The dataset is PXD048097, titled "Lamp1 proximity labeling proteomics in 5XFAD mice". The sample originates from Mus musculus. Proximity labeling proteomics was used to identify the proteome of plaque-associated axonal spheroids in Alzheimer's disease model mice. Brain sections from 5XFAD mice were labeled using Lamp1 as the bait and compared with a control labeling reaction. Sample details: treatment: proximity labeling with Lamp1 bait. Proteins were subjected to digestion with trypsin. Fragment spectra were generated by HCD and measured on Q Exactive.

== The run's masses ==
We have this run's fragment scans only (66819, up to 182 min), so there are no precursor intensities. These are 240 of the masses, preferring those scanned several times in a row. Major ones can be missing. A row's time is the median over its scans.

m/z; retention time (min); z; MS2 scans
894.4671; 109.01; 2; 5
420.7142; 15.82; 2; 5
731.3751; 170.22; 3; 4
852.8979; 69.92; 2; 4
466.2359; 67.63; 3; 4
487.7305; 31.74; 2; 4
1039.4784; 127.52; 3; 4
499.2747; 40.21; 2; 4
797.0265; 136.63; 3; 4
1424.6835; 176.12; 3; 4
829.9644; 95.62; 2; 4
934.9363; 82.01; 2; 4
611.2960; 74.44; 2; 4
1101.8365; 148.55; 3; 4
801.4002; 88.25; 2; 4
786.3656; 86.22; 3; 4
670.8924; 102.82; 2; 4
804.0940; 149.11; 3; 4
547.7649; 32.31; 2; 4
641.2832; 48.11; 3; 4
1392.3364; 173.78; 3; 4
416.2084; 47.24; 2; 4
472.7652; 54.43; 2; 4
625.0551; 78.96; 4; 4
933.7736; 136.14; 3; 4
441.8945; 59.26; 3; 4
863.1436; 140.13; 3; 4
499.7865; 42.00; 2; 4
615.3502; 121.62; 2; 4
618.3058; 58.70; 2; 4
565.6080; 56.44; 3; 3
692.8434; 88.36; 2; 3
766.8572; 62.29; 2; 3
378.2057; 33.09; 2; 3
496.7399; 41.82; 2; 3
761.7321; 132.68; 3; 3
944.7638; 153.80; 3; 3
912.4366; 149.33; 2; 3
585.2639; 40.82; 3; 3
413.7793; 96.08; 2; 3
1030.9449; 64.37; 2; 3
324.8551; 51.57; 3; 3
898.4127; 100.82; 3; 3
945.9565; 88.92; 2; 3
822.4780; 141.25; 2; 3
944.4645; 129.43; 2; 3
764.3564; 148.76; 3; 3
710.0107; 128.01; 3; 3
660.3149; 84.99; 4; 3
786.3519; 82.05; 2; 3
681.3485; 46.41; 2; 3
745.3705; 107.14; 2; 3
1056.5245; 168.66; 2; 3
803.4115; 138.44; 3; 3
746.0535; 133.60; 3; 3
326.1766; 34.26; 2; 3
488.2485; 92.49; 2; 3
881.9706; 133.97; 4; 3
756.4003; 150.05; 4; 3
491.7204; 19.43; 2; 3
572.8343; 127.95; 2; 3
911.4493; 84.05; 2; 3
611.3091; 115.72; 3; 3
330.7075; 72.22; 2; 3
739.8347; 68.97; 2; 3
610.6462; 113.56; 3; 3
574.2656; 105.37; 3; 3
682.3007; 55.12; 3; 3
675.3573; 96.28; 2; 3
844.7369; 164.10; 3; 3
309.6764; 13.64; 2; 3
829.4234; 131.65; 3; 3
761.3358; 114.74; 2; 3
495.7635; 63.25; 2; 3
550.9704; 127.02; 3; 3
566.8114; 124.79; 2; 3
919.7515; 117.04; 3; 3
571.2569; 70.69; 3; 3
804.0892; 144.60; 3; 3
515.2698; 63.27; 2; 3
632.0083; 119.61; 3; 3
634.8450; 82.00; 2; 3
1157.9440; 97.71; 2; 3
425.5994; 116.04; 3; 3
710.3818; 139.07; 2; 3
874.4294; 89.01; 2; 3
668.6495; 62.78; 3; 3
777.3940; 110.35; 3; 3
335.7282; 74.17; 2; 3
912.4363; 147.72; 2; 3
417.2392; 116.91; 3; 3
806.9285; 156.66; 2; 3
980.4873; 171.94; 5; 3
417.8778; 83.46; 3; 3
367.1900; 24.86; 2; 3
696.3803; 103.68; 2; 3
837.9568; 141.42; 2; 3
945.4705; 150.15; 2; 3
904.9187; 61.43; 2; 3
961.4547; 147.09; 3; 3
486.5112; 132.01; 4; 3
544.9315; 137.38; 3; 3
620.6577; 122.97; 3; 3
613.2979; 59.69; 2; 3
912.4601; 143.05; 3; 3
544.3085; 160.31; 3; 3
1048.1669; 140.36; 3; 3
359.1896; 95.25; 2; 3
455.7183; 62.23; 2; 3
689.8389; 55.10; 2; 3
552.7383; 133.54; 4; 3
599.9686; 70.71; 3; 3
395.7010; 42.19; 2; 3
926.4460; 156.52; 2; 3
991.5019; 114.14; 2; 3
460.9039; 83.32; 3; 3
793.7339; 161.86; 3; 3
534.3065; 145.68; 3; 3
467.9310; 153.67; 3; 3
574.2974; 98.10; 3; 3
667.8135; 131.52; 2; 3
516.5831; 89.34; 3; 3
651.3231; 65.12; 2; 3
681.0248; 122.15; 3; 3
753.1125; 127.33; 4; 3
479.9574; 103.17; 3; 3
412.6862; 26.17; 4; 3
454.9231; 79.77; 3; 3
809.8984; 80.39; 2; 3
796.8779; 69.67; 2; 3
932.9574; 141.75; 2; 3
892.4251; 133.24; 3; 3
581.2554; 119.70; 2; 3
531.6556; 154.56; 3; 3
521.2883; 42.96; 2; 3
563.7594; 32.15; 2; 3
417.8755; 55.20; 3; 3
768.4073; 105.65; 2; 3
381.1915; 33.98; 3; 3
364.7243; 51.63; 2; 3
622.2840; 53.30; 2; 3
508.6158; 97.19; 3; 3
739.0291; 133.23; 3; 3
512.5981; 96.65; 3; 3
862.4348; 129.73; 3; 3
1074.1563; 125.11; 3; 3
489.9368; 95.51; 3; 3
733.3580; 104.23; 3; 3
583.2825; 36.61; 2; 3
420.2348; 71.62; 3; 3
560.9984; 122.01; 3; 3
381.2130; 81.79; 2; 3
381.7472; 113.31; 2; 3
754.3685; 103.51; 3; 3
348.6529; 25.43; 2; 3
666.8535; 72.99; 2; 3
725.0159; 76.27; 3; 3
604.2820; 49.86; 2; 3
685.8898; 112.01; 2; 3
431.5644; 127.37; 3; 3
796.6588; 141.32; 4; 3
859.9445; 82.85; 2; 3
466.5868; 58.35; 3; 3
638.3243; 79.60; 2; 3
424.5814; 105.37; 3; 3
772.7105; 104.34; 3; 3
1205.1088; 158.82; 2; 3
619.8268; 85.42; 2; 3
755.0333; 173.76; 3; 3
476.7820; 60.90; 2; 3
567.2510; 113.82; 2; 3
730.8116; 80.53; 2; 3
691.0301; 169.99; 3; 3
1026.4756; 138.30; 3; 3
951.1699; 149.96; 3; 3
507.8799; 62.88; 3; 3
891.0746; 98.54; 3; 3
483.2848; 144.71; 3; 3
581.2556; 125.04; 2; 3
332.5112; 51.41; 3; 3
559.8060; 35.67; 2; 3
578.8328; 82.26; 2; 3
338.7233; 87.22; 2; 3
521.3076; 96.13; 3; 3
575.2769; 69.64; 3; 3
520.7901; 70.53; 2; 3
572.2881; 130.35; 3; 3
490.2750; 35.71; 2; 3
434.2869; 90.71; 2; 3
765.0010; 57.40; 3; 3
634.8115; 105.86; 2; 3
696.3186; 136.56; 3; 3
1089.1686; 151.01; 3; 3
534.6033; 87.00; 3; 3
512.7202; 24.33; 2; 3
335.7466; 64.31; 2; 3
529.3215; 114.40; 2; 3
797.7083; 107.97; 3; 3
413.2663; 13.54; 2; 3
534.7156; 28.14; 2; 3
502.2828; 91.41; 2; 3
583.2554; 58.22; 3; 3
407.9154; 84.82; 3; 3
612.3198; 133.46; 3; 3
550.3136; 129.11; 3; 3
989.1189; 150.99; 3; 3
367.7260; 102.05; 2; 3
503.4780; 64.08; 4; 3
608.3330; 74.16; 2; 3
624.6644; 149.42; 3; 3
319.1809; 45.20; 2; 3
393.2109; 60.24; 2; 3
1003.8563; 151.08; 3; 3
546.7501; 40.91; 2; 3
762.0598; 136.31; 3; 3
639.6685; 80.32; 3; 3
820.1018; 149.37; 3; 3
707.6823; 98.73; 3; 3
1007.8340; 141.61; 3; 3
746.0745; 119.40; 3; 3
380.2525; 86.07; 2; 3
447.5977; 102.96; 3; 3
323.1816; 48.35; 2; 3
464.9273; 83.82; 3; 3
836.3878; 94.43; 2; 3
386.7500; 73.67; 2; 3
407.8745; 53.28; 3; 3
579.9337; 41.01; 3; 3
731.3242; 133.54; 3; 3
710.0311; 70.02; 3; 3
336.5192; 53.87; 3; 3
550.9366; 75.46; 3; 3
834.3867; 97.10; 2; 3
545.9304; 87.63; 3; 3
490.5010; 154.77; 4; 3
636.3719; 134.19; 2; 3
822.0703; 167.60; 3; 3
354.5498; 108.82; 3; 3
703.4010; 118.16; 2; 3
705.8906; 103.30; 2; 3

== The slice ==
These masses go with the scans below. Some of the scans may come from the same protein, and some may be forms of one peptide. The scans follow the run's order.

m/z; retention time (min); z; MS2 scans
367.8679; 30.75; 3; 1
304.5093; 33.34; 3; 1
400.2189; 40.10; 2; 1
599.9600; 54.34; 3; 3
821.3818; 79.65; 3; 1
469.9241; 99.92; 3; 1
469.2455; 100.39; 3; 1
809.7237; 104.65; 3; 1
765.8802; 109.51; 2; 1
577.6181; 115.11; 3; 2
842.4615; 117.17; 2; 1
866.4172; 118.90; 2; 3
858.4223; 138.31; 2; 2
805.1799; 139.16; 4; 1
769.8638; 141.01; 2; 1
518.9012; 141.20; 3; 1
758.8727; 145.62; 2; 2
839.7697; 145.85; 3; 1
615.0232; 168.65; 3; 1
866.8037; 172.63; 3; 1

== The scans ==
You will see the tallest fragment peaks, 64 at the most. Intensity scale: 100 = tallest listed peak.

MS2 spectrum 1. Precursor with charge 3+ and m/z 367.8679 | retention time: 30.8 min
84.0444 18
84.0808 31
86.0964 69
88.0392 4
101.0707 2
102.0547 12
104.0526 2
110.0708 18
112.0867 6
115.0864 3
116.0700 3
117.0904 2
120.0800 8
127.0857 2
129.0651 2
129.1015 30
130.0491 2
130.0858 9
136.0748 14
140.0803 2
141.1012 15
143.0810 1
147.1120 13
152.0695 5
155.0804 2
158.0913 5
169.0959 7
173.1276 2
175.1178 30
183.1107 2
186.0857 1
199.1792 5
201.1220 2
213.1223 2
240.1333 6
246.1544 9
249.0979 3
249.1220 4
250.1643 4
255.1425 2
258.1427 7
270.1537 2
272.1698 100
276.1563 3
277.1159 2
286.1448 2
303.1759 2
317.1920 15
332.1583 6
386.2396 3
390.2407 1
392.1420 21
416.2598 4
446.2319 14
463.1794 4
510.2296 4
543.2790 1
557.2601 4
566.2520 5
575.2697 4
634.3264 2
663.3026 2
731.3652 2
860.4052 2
Candidate peptides: {"IKEGVEEAAR": "confident"}
Source protein: Mitochondrial import inner membrane translocase subunit TIM44 (Timm44, O35857)
Peak identities: 84.04 -> imm(E-H2O), 84.08 -> imm(K-NH3), 86.10 -> imm(L/I), 102.05 -> imm(E), 112.09 -> imm(R-NH3), 158.09 -> y1-NH3, 175.12 -> y1, 246.15 -> y2, 317.19 -> y3, 446.23 -> y4, 557.26 -> y5-H2O, 575.27 -> y5, 731.37 -> y7, 860.41 -> y8

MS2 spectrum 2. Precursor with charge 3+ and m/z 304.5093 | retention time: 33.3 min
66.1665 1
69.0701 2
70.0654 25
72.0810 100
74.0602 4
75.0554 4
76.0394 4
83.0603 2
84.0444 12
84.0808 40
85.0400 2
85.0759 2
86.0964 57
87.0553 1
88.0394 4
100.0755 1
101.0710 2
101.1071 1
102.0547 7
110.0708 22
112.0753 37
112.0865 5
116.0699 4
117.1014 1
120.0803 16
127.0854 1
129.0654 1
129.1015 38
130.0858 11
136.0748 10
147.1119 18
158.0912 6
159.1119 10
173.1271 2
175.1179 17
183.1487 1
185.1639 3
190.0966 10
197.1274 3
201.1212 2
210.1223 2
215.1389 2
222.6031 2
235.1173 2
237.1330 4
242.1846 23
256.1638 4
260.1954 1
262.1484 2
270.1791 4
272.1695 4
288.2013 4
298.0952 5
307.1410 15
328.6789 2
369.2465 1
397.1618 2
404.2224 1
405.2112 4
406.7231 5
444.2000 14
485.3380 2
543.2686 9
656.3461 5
Candidate peptides: {"VK[+27.9949]LVHC[+57.0215]K": "probable", "[+27.9949]-VKLVHC[+57.0215]K": "unlikely"}
The doubt is over which residue is modified.
Source protein: Propionyl-CoA carboxylase alpha chain, mitochondrial (Pcca, Q91ZA3)
Peak identities for the first candidate: 72.08 -> imm(V), 74.06 -> y1(2+), 84.08 -> imm(K-NH3), 86.10 -> imm(L/I), 101.11 -> imm(K), 110.07 -> imm(H), 129.10 -> y1-H2O, 130.09 -> y1-NH3, 147.11 -> y1, 222.60 -> y3(2+), 237.13 -> internal-VH, 242.18 -> internal-K[+27.9949]L-CO, 256.16 -> b2, 270.18 -> internal-K[+27.9949]L, 298.10 -> internal-HC[+57.0215], 307.14 -> y2, 328.68 -> y5(2+), 369.25 -> b3, 397.16 -> internal-VHC[+57.0215], 406.72 -> y6(2+), 444.20 -> y3, 543.27 -> y4, 656.35 -> y5

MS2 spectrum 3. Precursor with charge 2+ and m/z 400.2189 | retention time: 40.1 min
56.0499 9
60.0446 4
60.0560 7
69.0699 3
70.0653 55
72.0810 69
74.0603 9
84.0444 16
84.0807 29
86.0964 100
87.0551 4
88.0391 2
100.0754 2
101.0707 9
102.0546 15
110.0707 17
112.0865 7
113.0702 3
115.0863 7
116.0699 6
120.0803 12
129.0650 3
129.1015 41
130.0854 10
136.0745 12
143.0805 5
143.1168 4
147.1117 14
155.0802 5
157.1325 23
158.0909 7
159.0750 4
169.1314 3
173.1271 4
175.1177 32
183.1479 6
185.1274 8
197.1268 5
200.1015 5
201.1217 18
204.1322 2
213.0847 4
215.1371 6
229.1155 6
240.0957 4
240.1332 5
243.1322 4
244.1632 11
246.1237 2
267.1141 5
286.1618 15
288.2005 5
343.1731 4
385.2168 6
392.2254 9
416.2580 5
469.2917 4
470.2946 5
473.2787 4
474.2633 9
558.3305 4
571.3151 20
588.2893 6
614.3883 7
Candidate peptides: {"VEPGELR": "probable"}
Source protein: Hyaluronan and proteoglycan link protein 2 (Hapln2, Q9ESM3)
Peak identities: 70.07 -> imm(P), 72.08 -> imm(V), 84.04 -> imm(E-H2O), 86.10 -> imm(L/I), 102.05 -> imm(E), 112.09 -> imm(R-NH3), 155.08 -> internal-PG, 158.09 -> y1-NH3, 175.12 -> y1, 201.12 -> a2, 215.14 -> internal-EL-CO, 229.12 -> b2, 243.13 -> internal-EL, 286.16 -> y5(2+), 288.20 -> y2, 474.26 -> y4, 571.32 -> y5

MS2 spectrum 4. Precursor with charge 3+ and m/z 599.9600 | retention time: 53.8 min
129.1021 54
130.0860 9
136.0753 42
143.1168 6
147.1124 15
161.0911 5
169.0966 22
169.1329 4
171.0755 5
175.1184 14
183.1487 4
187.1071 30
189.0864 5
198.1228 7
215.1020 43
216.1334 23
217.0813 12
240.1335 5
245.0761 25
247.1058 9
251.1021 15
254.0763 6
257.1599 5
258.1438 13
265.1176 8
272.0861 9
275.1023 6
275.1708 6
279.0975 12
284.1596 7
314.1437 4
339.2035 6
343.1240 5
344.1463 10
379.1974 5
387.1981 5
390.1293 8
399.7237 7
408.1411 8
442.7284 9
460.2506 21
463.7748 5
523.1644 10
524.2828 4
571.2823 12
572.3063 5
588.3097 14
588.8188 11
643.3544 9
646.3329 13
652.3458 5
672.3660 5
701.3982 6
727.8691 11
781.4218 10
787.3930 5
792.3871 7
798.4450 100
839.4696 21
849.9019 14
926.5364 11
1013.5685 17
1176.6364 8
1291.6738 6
Candidate peptides: {"VDEYDYSKPIQGQQK": "confident"}
Source protein: Succinate dehydrogenase [ubiquinone] flavoprotein subunit, mitochondrial (Sdha, Q8K2B3)
Peak identities: 129.10 -> y1-H2O, 130.09 -> y1-NH3, 136.08 -> imm(Y), 147.11 -> y1, 187.11 -> a2, 198.12 -> internal-SK-H2O, 215.10 -> b2, 216.13 -> internal-SK, 217.08 -> internal-DE-CO, 245.08 -> internal-DE, 251.10 -> internal-YS, 257.16 -> y2-H2O, 258.14 -> y2-NH3, 275.17 -> y2, 279.10 -> internal-YD, 314.14 -> internal-QGQ, 339.20 -> internal-PIQ, 344.15 -> b3, 379.20 -> internal-YSK, 390.13 -> internal-DEY-H2O, 399.72 -> y7(2+), 408.14 -> internal-DEY, 460.25 -> y4, 463.77 -> y8(2+), 523.16 -> internal-DEYD, 524.28 -> internal-PIQGQ, 571.28 -> y5-NH3, 588.31 -> y5, 588.82 -> y10(2+), 646.33 -> y11(2+), 701.40 -> y6, 727.87 -> y12(2+), 781.42 -> y7-NH3, 792.39 -> y13(2+), 798.45 -> y7, 849.90 -> y14(2+), 926.54 -> y8, 1013.57 -> y9, 1176.64 -> y10, 1291.67 -> y11

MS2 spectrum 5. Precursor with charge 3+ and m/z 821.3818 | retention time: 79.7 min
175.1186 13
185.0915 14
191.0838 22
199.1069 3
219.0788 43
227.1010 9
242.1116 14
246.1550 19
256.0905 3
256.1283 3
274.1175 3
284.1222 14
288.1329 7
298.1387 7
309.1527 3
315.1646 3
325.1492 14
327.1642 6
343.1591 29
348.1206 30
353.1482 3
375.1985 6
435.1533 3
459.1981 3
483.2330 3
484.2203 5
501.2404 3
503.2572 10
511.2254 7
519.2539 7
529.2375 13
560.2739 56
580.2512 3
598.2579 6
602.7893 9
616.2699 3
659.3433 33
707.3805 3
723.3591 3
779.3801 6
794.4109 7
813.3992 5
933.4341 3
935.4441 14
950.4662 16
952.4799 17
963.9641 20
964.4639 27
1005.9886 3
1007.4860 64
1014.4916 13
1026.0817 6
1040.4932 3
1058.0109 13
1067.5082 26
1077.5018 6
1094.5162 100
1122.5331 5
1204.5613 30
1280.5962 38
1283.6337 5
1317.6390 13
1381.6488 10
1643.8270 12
Candidate peptides: {"M[+15.9949]AESTGPEPTQLHDSASFAQVSR": "confident"}
Source protein: RIKEN cDNA D430041D05 gene (D430041D05Rik, A0A2R8VKG2)
Peak identities: 175.12 -> y1, 191.08 -> a2, 219.08 -> b2, 256.13 -> internal-TGP, 284.12 -> b3-CH4SO, 309.15 -> internal-PTQ-H2O, 315.16 -> internal-QVS, 327.16 -> internal-PTQ, 343.16 -> internal-STGP, 348.12 -> b3, 435.15 -> b4, 602.79 -> y11(2+), 707.38 -> y6, 723.36 -> y13(2+), 794.41 -> y7, 813.40 -> y15-H2O(2+), 935.44 -> y17(2+), 952.48 -> y9, 963.96 -> y18(2+), 964.46 -> y18(2+) M+1, 1005.99 -> y19-NH3(2+), 1014.49 -> y19(2+), 1058.01 -> y20(2+), 1067.51 -> y10, 1122.53 -> y21(2+), 1204.56 -> y11, 1317.64 -> y12, 1643.83 -> y15

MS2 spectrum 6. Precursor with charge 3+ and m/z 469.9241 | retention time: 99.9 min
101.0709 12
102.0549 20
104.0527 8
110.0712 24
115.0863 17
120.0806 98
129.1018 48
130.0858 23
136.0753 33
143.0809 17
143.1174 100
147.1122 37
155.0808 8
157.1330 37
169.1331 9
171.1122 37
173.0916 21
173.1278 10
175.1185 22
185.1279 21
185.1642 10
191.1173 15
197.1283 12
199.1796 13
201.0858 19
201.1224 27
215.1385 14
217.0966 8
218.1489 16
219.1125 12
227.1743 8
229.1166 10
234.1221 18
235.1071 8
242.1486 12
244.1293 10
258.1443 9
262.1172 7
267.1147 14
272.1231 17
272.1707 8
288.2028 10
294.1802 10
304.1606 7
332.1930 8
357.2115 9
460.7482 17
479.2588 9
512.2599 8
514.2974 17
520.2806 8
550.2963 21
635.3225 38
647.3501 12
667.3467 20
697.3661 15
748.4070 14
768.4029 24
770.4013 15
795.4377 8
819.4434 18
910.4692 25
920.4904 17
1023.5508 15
Candidate peptides: {"LAAELN[+0.9840]KFMLEK": "confident"}
Source protein: Propionyl-CoA carboxylase alpha chain, mitochondrial (Pcca, Q91ZA3)
Peak identities: 102.05 -> imm(E), 104.05 -> imm(M), 120.08 -> imm(F), 129.10 -> y1-H2O, 130.09 -> y1-NH3, 147.11 -> y1, 157.13 -> a2, 185.13 -> b2, 258.14 -> y2-H2O, 272.12 -> internal-AAE, 357.21 -> internal-LN[+0.9840]K, 520.28 -> y4, 667.35 -> y5, 795.44 -> y6, 910.47 -> y7, 1023.55 -> y8

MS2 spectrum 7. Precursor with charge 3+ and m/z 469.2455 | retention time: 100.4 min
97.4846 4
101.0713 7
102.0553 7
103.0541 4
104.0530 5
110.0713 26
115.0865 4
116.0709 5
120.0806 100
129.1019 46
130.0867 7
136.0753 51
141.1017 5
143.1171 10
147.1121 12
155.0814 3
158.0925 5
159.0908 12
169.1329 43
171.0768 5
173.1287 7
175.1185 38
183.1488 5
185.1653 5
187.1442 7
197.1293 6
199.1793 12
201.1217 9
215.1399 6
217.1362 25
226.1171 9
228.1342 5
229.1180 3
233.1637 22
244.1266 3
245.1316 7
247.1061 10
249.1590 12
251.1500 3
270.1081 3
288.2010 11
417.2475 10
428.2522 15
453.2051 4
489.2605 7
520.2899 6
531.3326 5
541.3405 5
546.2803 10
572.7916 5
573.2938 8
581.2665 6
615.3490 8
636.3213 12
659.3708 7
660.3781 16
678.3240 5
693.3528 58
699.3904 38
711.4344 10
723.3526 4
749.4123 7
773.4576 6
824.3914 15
Candidate peptides: {"FLDSDKPQWLR via the M+1 peak": "possible"}
Source protein: Protein MON2 homolog (Mon2, Q80TL7), if the peptide is right
Peak identities: 101.07 -> imm(Q), 120.08 -> imm(F), 158.09 -> y1-NH3, 159.09 -> imm(W), 175.12 -> y1, 233.16 -> a2, 288.20 -> y2, 572.79 -> y9(2+), 573.29 -> y9(2+) M+1, 699.39 -> y5

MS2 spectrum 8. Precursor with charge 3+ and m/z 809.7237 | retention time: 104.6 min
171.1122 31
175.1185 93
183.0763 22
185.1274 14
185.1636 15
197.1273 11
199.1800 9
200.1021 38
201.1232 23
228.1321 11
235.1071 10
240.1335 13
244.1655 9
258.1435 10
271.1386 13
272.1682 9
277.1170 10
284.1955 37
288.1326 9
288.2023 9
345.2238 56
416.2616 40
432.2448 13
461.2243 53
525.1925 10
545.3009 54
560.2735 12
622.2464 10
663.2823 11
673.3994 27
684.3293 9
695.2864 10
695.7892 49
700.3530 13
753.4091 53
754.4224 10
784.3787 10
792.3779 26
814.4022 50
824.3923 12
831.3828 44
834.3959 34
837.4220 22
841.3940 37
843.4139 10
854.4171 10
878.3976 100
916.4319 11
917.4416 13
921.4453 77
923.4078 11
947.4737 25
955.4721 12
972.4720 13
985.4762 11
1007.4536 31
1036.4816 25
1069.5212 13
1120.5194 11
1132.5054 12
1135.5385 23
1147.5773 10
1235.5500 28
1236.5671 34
Candidate peptides: {"AQFEYDPAKDDLIPC[+47.9847]KEAGIR": "probable"}
Source protein: Peripheral plasma membrane protein CASK (Cask, O70589)
Peak identities: 175.12 -> y1, 183.08 -> b2-NH3, 200.10 -> b2, 288.20 -> y2, 345.22 -> y3, 416.26 -> y4, 461.22 -> y8(2+), 545.30 -> y5, 622.25 -> b5-NH3, 673.40 -> y6, 824.39 -> y7, 837.42 -> y15(2+), 921.45 -> y8

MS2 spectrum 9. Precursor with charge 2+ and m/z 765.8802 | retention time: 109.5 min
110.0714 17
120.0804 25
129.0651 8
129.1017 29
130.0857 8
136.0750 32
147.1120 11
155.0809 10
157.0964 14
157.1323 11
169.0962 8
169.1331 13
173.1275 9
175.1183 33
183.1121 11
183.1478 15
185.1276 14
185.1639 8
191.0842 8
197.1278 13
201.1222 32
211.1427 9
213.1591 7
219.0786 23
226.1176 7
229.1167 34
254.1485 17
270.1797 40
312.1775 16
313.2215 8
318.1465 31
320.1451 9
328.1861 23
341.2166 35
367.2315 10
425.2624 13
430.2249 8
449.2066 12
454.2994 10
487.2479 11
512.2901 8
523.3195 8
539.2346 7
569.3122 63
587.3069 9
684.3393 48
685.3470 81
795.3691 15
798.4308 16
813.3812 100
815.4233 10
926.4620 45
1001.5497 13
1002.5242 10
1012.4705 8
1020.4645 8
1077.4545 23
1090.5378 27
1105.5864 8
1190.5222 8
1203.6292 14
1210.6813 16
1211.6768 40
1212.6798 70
Candidate peptides: {"GVIALC[+47.9847]IEDGSIHR": "probable"}
Source protein: Succinate dehydrogenase [ubiquinone] flavoprotein subunit, mitochondrial (Sdha, Q8K2B3)
Peak identities: 110.07 -> imm(H), 129.10 -> a2, 157.10 -> b2, 175.12 -> y1, 270.18 -> b3, 312.18 -> y2, 313.22 -> a4, 341.22 -> b4, 425.26 -> y3, 449.21 -> internal-IALC[+47.9847], 454.30 -> b5, 512.29 -> y4, 539.23 -> y9(2+), 569.31 -> y5, 684.34 -> y6, 795.37 -> y7-H2O, 813.38 -> y7, 926.46 -> y8, 1077.45 -> y9

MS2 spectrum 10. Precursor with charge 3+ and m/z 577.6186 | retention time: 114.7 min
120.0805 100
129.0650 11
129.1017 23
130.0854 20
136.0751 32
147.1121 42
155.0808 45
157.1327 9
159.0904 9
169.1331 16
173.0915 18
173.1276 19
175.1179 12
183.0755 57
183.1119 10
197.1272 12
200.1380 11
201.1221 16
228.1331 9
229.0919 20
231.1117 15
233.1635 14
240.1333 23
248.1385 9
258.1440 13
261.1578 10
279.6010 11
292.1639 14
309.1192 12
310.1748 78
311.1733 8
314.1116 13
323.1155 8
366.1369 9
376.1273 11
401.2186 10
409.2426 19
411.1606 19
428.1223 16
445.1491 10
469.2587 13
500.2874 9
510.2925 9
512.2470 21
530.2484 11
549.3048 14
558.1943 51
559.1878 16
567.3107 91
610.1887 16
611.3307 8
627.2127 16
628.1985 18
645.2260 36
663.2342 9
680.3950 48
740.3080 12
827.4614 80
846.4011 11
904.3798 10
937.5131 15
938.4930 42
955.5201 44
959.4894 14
Candidate peptides: {"EAGGNM[+15.9949]SIQFLGTVYK": "confident"}
Source protein: Propionyl-CoA carboxylase alpha chain, mitochondrial (Pcca, Q91ZA3)
Peak identities: 120.08 -> imm(F), 129.07 -> internal-AG, 129.10 -> y1-H2O, 130.09 -> y1-NH3, 136.08 -> imm(Y), 147.11 -> y1, 173.09 -> a2, 173.13 -> internal-SI-CO, 183.08 -> b2-H2O, 183.11 -> internal-SI-H2O, 201.12 -> internal-SI, 229.09 -> internal-GGN, 233.16 -> internal-FL-CO, 240.13 -> internal-GTV-H2O, 258.14 -> internal-GTV, 261.16 -> internal-FL, 292.16 -> y2-H2O, 310.17 -> y2, 376.13 -> internal-GGNM[+15.9949], 409.24 -> y3, 411.16 -> b5-H2O, 469.26 -> y8-H2O(2+), 510.29 -> y4, 549.30 -> y5-H2O, 558.19 -> b6-H2O, 567.31 -> y5, 645.23 -> b7-H2O, 663.23 -> b7, 680.40 -> y6, 827.46 -> y7, 904.38 -> b9, 937.51 -> y8-H2O, 938.49 -> y8-NH3, 955.52 -> y8

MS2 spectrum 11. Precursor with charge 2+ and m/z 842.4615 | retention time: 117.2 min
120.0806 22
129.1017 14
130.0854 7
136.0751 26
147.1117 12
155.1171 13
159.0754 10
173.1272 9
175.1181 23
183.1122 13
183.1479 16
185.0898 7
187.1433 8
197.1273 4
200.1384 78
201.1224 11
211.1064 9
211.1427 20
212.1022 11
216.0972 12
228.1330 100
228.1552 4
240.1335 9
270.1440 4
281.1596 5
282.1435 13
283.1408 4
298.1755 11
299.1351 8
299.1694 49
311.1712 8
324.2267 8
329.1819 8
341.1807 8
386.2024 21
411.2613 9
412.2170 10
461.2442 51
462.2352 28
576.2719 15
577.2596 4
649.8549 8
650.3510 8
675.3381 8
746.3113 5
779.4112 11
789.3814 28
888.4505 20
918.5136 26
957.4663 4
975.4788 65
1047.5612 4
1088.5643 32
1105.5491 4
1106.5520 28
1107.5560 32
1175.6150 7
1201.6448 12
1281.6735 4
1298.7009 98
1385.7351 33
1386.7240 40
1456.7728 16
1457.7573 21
Candidate peptides: {"NLASPLLSVNVDGTQR": "probable"}
Source protein: Propionyl-CoA carboxylase alpha chain, mitochondrial (Pcca, Q91ZA3)
Peak identities: 159.08 -> internal-AS, 173.13 -> internal-LS-CO, 175.12 -> y1, 183.11 -> internal-LS-H2O, 183.15 -> internal-PL-CO, 185.09 -> internal-SP, 200.14 -> a2, 201.12 -> internal-LS, 211.11 -> b2-NH3, 211.14 -> internal-PL, 228.13 -> b2, 281.16 -> b3-H2O, 282.14 -> b3-NH3, 298.18 -> internal-SPL, 299.17 -> b3, 324.23 -> internal-PLL, 386.20 -> b4, 411.26 -> internal-SPLL, 461.24 -> y4, 576.27 -> y5, 649.85 -> y12(2+), 650.35 -> y12(2+) M+1, 675.34 -> y6, 789.38 -> y7, 888.45 -> y8, 957.47 -> y9-H2O, 975.48 -> y9, 1088.56 -> y10, 1201.64 -> y11, 1281.67 -> y12-NH3, 1298.70 -> y12, 1385.74 -> y13, 1456.77 -> y14

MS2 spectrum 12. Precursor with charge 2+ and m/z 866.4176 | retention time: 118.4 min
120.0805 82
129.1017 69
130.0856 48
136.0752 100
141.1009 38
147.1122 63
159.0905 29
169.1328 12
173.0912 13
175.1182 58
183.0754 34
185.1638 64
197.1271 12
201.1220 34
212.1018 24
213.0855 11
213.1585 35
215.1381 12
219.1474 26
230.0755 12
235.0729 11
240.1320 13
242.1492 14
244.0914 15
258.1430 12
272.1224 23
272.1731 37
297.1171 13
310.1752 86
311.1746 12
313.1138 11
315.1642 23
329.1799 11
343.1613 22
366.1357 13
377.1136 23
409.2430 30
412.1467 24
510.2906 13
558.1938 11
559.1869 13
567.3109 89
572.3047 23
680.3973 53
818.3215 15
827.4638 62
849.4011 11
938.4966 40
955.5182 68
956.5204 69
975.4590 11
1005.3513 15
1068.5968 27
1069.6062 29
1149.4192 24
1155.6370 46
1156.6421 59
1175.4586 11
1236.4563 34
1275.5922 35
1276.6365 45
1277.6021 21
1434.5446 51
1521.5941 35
Relative to scan 10, the neutral mass is about 0.99 Da heavier. Recurring here: that scan's y1, y2, y3, y4, y5, y6, y7 and y8.
Candidate peptides: {"EAGGN[+0.9840]M[+15.9949]SIQFLGTVYK": "likely", "EAGGNM[+15.9949]SIQFLGTVYK via the M+1 peak": "unlikely"}
Source protein: Propionyl-CoA carboxylase alpha chain, mitochondrial (Pcca, Q91ZA3)
Peak identities for the first candidate: 120.08 -> imm(F), 129.10 -> y1-H2O, 130.09 -> y1-NH3, 136.08 -> imm(Y), 147.11 -> y1, 173.09 -> a2, 183.08 -> b2-H2O, 201.12 -> internal-SI, 230.08 -> internal-GGN[+0.9840], 235.07 -> internal-M[+15.9949]S, 240.13 -> internal-GTV-H2O, 242.15 -> internal-IQ, 258.14 -> internal-GTV, 297.12 -> b4-H2O, 310.18 -> y2, 329.18 -> internal-SIQ, 377.11 -> internal-GGN[+0.9840]M[+15.9949], 409.24 -> y3, 412.15 -> b5-H2O, 510.29 -> y4, 567.31 -> y5, 680.40 -> y6, 827.46 -> y7, 938.50 -> y8-NH3, 955.52 -> y8, 956.52 -> y8 M+1, 1068.60 -> y9, 1069.61 -> y9 M+1, 1155.64 -> y10, 1156.64 -> y10 M+1

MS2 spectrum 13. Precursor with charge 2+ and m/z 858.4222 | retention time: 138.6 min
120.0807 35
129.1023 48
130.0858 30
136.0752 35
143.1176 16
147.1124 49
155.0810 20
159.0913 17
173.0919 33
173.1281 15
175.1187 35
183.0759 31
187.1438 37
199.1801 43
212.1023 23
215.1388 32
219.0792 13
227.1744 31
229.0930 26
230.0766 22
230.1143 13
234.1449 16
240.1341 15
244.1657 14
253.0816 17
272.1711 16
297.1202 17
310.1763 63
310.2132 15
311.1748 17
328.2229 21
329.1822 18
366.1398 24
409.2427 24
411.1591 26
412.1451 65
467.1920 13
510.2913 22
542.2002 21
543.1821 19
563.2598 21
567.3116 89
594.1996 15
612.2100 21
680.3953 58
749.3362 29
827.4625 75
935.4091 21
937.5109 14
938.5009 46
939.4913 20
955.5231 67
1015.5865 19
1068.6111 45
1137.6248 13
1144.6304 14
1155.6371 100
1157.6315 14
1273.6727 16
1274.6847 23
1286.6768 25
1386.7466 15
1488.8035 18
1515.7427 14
Candidate peptides: {"EAGGNMSIQFLGTVYK via the M+1 peak": "likely", "EAGGN[+0.9840]MSIQFLGTVYK": "unlikely"}
Deamidation and a 13C precursor both add about 1 Da.
Source protein: Propionyl-CoA carboxylase alpha chain, mitochondrial (Pcca, Q91ZA3)
Peak identities for the first candidate: 120.08 -> imm(F), 129.10 -> y1-H2O, 130.09 -> y1-NH3, 136.08 -> imm(Y), 147.11 -> y1, 173.09 -> a2, 183.08 -> b2-H2O, 219.08 -> internal-MS, 229.09 -> internal-GGN, 230.11 -> a3, 297.12 -> b4-H2O, 310.18 -> y2, 329.18 -> internal-SIQ, 409.24 -> y3, 411.16 -> b5-H2O, 412.15 -> b5-NH3, 510.29 -> y4, 542.20 -> b6-H2O, 543.18 -> b6-NH3, 567.31 -> y5, 680.40 -> y6, 827.46 -> y7, 937.51 -> y8-H2O, 938.50 -> y8-NH3, 955.52 -> y8, 1068.61 -> y9, 1137.62 -> y10-H2O, 1155.64 -> y10, 1286.68 -> y11

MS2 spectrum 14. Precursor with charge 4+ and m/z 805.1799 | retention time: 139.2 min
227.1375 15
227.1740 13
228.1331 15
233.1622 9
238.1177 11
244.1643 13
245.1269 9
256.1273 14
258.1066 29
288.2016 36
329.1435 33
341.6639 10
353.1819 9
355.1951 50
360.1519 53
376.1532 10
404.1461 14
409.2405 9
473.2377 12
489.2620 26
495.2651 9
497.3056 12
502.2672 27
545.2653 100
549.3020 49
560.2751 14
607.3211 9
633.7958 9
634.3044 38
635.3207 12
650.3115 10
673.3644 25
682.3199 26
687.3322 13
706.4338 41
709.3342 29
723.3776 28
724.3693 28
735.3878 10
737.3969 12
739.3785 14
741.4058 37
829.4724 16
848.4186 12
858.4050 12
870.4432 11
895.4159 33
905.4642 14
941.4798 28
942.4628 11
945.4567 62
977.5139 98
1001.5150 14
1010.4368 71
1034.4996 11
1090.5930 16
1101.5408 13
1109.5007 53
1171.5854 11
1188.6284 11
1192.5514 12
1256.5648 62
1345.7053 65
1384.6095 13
Candidate peptides: {"AAADPFDTSSGSVQLIAIKPSALPVVHPASDR": "possible"}
Source protein: RIKEN cDNA D430041D05 gene (D430041D05Rik, A0A2R8VKG2), if the peptide is right
Peak identities: 238.12 -> internal-PSA-H2O, 256.13 -> internal-PSA, 258.11 -> internal-AAD, 329.14 -> b4, 341.66 -> y6(2+), 360.15 -> y3-NH3, 489.26 -> y9(2+), 545.27 -> y5, 673.36 -> y13(2+), 682.32 -> y6, 737.40 -> y14(2+), 829.47 -> y16(2+), 977.51 -> y9, 1090.59 -> y10, 1345.71 -> y13

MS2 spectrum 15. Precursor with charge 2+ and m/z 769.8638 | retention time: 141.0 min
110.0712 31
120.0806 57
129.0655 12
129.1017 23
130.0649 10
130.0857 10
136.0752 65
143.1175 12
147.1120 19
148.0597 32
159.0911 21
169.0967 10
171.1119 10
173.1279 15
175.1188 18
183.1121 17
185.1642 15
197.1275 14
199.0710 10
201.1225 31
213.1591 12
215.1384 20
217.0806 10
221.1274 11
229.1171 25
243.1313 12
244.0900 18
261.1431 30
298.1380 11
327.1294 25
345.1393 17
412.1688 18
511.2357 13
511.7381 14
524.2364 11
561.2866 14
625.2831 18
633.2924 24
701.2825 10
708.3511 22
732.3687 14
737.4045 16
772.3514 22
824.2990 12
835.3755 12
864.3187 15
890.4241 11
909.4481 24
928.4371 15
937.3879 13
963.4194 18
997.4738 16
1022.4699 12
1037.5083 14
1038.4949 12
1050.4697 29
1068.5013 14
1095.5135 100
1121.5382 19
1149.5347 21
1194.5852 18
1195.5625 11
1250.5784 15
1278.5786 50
Candidate peptides: {"AGDTVGEGDLLVELE, carrying a sodium ion in place of a proton (+21.982 Da) at an undetermined site": "probable"}
Source protein: Propionyl-CoA carboxylase alpha chain, mitochondrial (Pcca, Q91ZA3)
Peak identities: 129.07 -> b2, 148.06 -> y1, 243.13 -> y2-H2O, 244.09 -> b3, 261.14 -> y2, 327.13 -> b4-H2O, 345.14 -> b4, 412.17 -> y3, 511.24 -> y4, 737.40 -> y6, 909.45 -> y8, 1038.49 -> y9, 1095.51 -> y10, 1194.59 -> y11, 1250.58 -> a13, 1278.58 -> b13

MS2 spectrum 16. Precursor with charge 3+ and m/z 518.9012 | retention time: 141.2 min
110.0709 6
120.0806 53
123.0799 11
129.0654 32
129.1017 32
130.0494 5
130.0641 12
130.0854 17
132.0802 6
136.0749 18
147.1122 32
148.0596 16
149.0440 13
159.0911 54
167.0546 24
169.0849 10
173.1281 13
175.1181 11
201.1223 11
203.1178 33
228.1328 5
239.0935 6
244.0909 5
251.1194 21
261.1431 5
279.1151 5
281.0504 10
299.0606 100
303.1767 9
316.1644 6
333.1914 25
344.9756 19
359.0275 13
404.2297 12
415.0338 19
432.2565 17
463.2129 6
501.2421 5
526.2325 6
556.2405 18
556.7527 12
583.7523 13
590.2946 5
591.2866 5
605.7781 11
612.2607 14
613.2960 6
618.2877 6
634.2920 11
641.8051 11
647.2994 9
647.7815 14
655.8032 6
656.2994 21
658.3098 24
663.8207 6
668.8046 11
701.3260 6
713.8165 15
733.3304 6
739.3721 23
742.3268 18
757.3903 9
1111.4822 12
Candidate peptides: {"AGDTVGEGDLLVELE with a calcium ion in place of two protons (+37.947 Da) (unlocalised)": "possible"}
Source protein: Propionyl-CoA carboxylase alpha chain, mitochondrial (Pcca, Q91ZA3), if the peptide is right
Peak identities: 129.07 -> b2, 130.05 -> y1-H2O, 148.06 -> y1, 244.09 -> b3, 261.14 -> y2, 612.26 -> b7-H2O, 1111.48 -> y10

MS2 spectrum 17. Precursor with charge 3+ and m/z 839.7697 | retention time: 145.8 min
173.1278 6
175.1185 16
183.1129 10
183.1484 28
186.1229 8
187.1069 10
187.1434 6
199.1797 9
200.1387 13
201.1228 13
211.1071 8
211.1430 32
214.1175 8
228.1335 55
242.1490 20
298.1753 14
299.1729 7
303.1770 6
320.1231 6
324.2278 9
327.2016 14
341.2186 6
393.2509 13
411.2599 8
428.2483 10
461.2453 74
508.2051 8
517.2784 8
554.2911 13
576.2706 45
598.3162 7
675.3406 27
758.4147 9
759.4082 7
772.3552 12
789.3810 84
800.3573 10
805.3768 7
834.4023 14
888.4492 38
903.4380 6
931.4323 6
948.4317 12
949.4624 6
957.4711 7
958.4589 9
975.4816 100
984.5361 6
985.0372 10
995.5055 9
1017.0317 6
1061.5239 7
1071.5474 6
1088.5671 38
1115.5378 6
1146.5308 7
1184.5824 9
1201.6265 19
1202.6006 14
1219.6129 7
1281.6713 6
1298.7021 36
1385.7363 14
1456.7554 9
Compared with scan 11, this peptide measures about 833.38 Da heavier. Recurring here: that scan's y5, y6, y7, y8, y9, y10, y12 and y13. Moved by the same mass: scan 11's b2 to 1061.52 (b9 here).
Candidate peptides: {"LNVTSTW[+31.9898]NLASPLLSVNVDGTQR": "probable"}
Source protein: Propionyl-CoA carboxylase alpha chain, mitochondrial (Pcca, Q91ZA3)
Peak identities: 173.13 -> internal-VT-CO, 175.12 -> y1, 183.11 -> internal-VT-H2O, 183.15 -> internal-PL-CO, 186.12 -> internal-NV-CO, 187.11 -> internal-SV, 200.14 -> a2, 201.12 -> internal-VT, 211.11 -> b2-NH3, 211.14 -> internal-PL, 214.12 -> internal-NV, 228.13 -> b2, 298.18 -> internal-SPL, 299.17 -> internal-NLA, 303.18 -> y2, 320.12 -> internal-TW[+31.9898], 324.23 -> internal-PLL, 327.20 -> b3, 411.26 -> internal-SPLL, 428.25 -> b4, 461.25 -> y4, 508.21 -> internal-TSTW[+31.9898], 576.27 -> y5, 598.32 -> b6-H2O, 675.34 -> y6, 772.36 -> y7-NH3, 789.38 -> y7, 834.40 -> b7, 888.45 -> y8, 948.43 -> b8, 957.47 -> y9-H2O, 958.46 -> y9-NH3, 975.48 -> y9, 1061.52 -> b9, 1071.55 -> y10-NH3, 1088.57 -> y10, 1115.54 -> b10-NH3, 1202.60 -> y22(2+), 1281.67 -> y12-NH3, 1298.70 -> y12, 1385.74 -> y13

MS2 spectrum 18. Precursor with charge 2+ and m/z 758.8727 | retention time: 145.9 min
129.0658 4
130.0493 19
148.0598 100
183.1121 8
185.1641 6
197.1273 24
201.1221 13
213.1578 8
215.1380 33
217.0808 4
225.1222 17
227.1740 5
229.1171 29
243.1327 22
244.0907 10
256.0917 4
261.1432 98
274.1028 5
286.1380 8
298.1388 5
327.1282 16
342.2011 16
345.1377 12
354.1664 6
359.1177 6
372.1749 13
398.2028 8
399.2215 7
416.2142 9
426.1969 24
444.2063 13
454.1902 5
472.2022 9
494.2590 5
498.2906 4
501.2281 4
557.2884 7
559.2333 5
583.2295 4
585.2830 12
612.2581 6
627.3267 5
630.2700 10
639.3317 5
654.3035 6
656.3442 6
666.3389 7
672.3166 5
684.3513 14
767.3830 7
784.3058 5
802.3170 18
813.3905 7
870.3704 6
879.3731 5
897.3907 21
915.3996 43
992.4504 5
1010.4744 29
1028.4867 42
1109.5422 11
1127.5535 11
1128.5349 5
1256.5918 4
Against scan 15, this peptide measures about 21.98 Da lighter. Shared peaks include that scan's b2, b3, b4, y1 and y2. Shifted by that mass: scan 15's b13 to 1256.59.
Candidate peptides: {"AGDTVGEGDLLVELE": "confident"}
Source protein: Propionyl-CoA carboxylase alpha chain, mitochondrial (Pcca, Q91ZA3)
Peak identities: 129.07 -> b2, 130.05 -> y1-H2O, 148.06 -> y1, 183.11 -> internal-TV-H2O, 185.16 -> internal-LV-CO, 201.12 -> internal-TV, 213.16 -> internal-LV, 217.08 -> internal-DT, 227.17 -> internal-LL, 229.12 -> internal-DL, 243.13 -> y2-H2O, 244.09 -> b3, 256.09 -> internal-GDT-H2O, 261.14 -> y2, 274.10 -> internal-GDT, 286.14 -> internal-VGE, 327.13 -> b4-H2O, 342.20 -> internal-DLL, 345.14 -> b4, 359.12 -> internal-GEGD, 372.17 -> y3-H2O, 399.22 -> internal-GDLL, 416.21 -> a5, 426.20 -> b5-H2O, 444.21 -> b5, 501.23 -> b6, 612.26 -> b7-H2O, 630.27 -> b7, 784.31 -> b9-H2O, 802.32 -> b9, 897.39 -> b10-H2O, 915.40 -> b10, 1010.47 -> b11-H2O, 1028.49 -> b11, 1109.54 -> b12-H2O, 1127.55 -> b12, 1256.59 -> b13

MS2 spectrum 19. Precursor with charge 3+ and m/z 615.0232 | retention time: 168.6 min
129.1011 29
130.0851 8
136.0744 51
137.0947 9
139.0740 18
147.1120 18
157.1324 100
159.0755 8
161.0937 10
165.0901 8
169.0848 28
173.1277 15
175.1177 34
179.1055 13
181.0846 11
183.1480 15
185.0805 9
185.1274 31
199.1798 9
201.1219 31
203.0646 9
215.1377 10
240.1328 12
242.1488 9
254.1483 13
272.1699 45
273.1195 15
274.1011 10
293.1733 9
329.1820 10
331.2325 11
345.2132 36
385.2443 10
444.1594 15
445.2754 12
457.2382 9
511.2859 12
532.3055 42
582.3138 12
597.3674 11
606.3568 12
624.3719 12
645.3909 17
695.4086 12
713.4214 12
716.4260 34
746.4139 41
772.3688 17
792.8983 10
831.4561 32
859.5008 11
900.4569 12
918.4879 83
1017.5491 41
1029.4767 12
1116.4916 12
Candidate peptides: {"AIGSLASLLVSDALSNALK": "confident"}
Source protein: A kinase anchor protein 11 (Akap11, E9Q777)
Peak identities: 129.10 -> y1-H2O, 130.09 -> y1-NH3, 147.11 -> y1, 157.13 -> a2, 159.08 -> internal-AS, 173.13 -> internal-SL-CO, 185.13 -> b2, 201.12 -> internal-SL, 203.06 -> internal-SD, 242.15 -> b3, 273.12 -> internal-SNA, 274.10 -> internal-SDA, 329.18 -> b4, 331.23 -> y3, 385.24 -> internal-LASL, 445.28 -> y4, 532.31 -> y5, 645.39 -> y6, 695.41 -> b8-H2O, 713.42 -> b8, 716.43 -> y7, 831.46 -> y8, 918.49 -> y9, 1017.55 -> y10

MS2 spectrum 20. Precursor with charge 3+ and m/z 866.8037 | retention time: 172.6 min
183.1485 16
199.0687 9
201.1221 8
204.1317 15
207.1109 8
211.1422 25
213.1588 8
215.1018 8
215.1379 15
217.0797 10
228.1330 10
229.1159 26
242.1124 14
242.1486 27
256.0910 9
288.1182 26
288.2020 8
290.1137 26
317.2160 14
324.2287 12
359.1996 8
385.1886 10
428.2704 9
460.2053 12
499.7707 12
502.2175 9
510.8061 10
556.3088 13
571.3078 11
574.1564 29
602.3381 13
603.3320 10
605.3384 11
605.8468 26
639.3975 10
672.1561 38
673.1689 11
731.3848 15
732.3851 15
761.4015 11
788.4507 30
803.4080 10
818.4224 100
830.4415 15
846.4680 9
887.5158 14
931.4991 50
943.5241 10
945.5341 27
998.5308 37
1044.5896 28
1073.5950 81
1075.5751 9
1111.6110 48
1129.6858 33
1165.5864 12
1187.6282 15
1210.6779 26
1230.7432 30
Candidate peptides: {"LPLTTLAQC[+57.0215]LVEGSAILGDDTLLGK": "confident"}
Source protein: Rho GTPase-activating protein 44 (Arhgap44, Q5SSM3)
Peak identities: 183.15 -> a2, 204.13 -> y2, 211.14 -> b2, 317.22 -> y3, 324.23 -> b3, 639.40 -> b6, 761.40 -> y7, 818.42 -> y8, 931.50 -> y9, 998.53 -> b9, 1044.59 -> y10, 1111.61 -> b10, 1210.68 -> b11

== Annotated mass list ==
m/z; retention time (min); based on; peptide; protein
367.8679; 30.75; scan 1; IKEGVEEAAR; Timm44
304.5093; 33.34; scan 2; VK[+27.9949]LVHC[+57.0215]K (site uncertain); Pcca
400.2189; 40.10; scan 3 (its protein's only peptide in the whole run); VEPGELR; Hapln2 (rests on one peptide)
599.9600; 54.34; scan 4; VDEYDYSKPIQGQQK; Sdha
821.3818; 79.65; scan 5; M[+15.9949]AESTGPEPTQLHDSASFAQVSR; RIKEN cDNA D430041D05 gene (A0A2R8VKG2)
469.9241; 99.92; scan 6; LAAELN[+0.9840]KFMLEK; Pcca
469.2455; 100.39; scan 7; FLDSDKPQWLR via the M+1 peak (only a guess); Mon2, if the peptide is right
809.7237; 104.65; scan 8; AQFEYDPAKDDLIPC[+47.9847]KEAGIR; Cask
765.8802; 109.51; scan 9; GVIALC[+47.9847]IEDGSIHR; Sdha
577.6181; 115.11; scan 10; EAGGNM[+15.9949]SIQFLGTVYK; Pcca
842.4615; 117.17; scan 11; NLASPLLSVNVDGTQR; Pcca
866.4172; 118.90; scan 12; EAGGN[+0.9840]M[+15.9949]SIQFLGTVYK (modification uncertain); Pcca
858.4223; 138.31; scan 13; EAGGNMSIQFLGTVYK via the M+1 peak (uncertain); Pcca
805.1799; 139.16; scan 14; AAADPFDTSSGSVQLIAIKPSALPVVHPASDR (uncertain); RIKEN cDNA D430041D05 gene (A0A2R8VKG2), if the peptide is right
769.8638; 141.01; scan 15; AGDTVGEGDLLVELE with a sodium ion in place of a proton (+21.982 Da) (unlocalised); Pcca
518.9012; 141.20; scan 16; AGDTVGEGDLLVELE with a calcium ion in place of two protons (+37.947 Da); the site is not settled (only a guess); Pcca, if the peptide is right
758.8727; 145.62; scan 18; AGDTVGEGDLLVELE; Pcca
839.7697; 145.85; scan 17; LNVTSTW[+31.9898]NLASPLLSVNVDGTQR; Pcca
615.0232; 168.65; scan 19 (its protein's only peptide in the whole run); AIGSLASLLVSDALSNALK; Akap11 (rests on one peptide)
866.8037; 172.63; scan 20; LPLTTLAQC[+57.0215]LVEGSAILGDDTLLGK; Arhgap44

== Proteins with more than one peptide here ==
- Scans 2, 6, 10, 11, 12, 13, 15, 17 and 18: 6 peptides of Propionyl-CoA carboxylase alpha chain, mitochondrial (Pcca, Q91ZA3). These scans cover residues 586-608, 616-631, 638-649 and 703-724 of its 724 residues. Scan 16 may belong here too.
- Scans 4 and 9: 2 peptides of Succinate dehydrogenase [ubiquinone] flavoprotein subunit, mitochondrial (Sdha, Q8K2B3). These scans cover residues 233-246 and 601-615 of its 664 residues.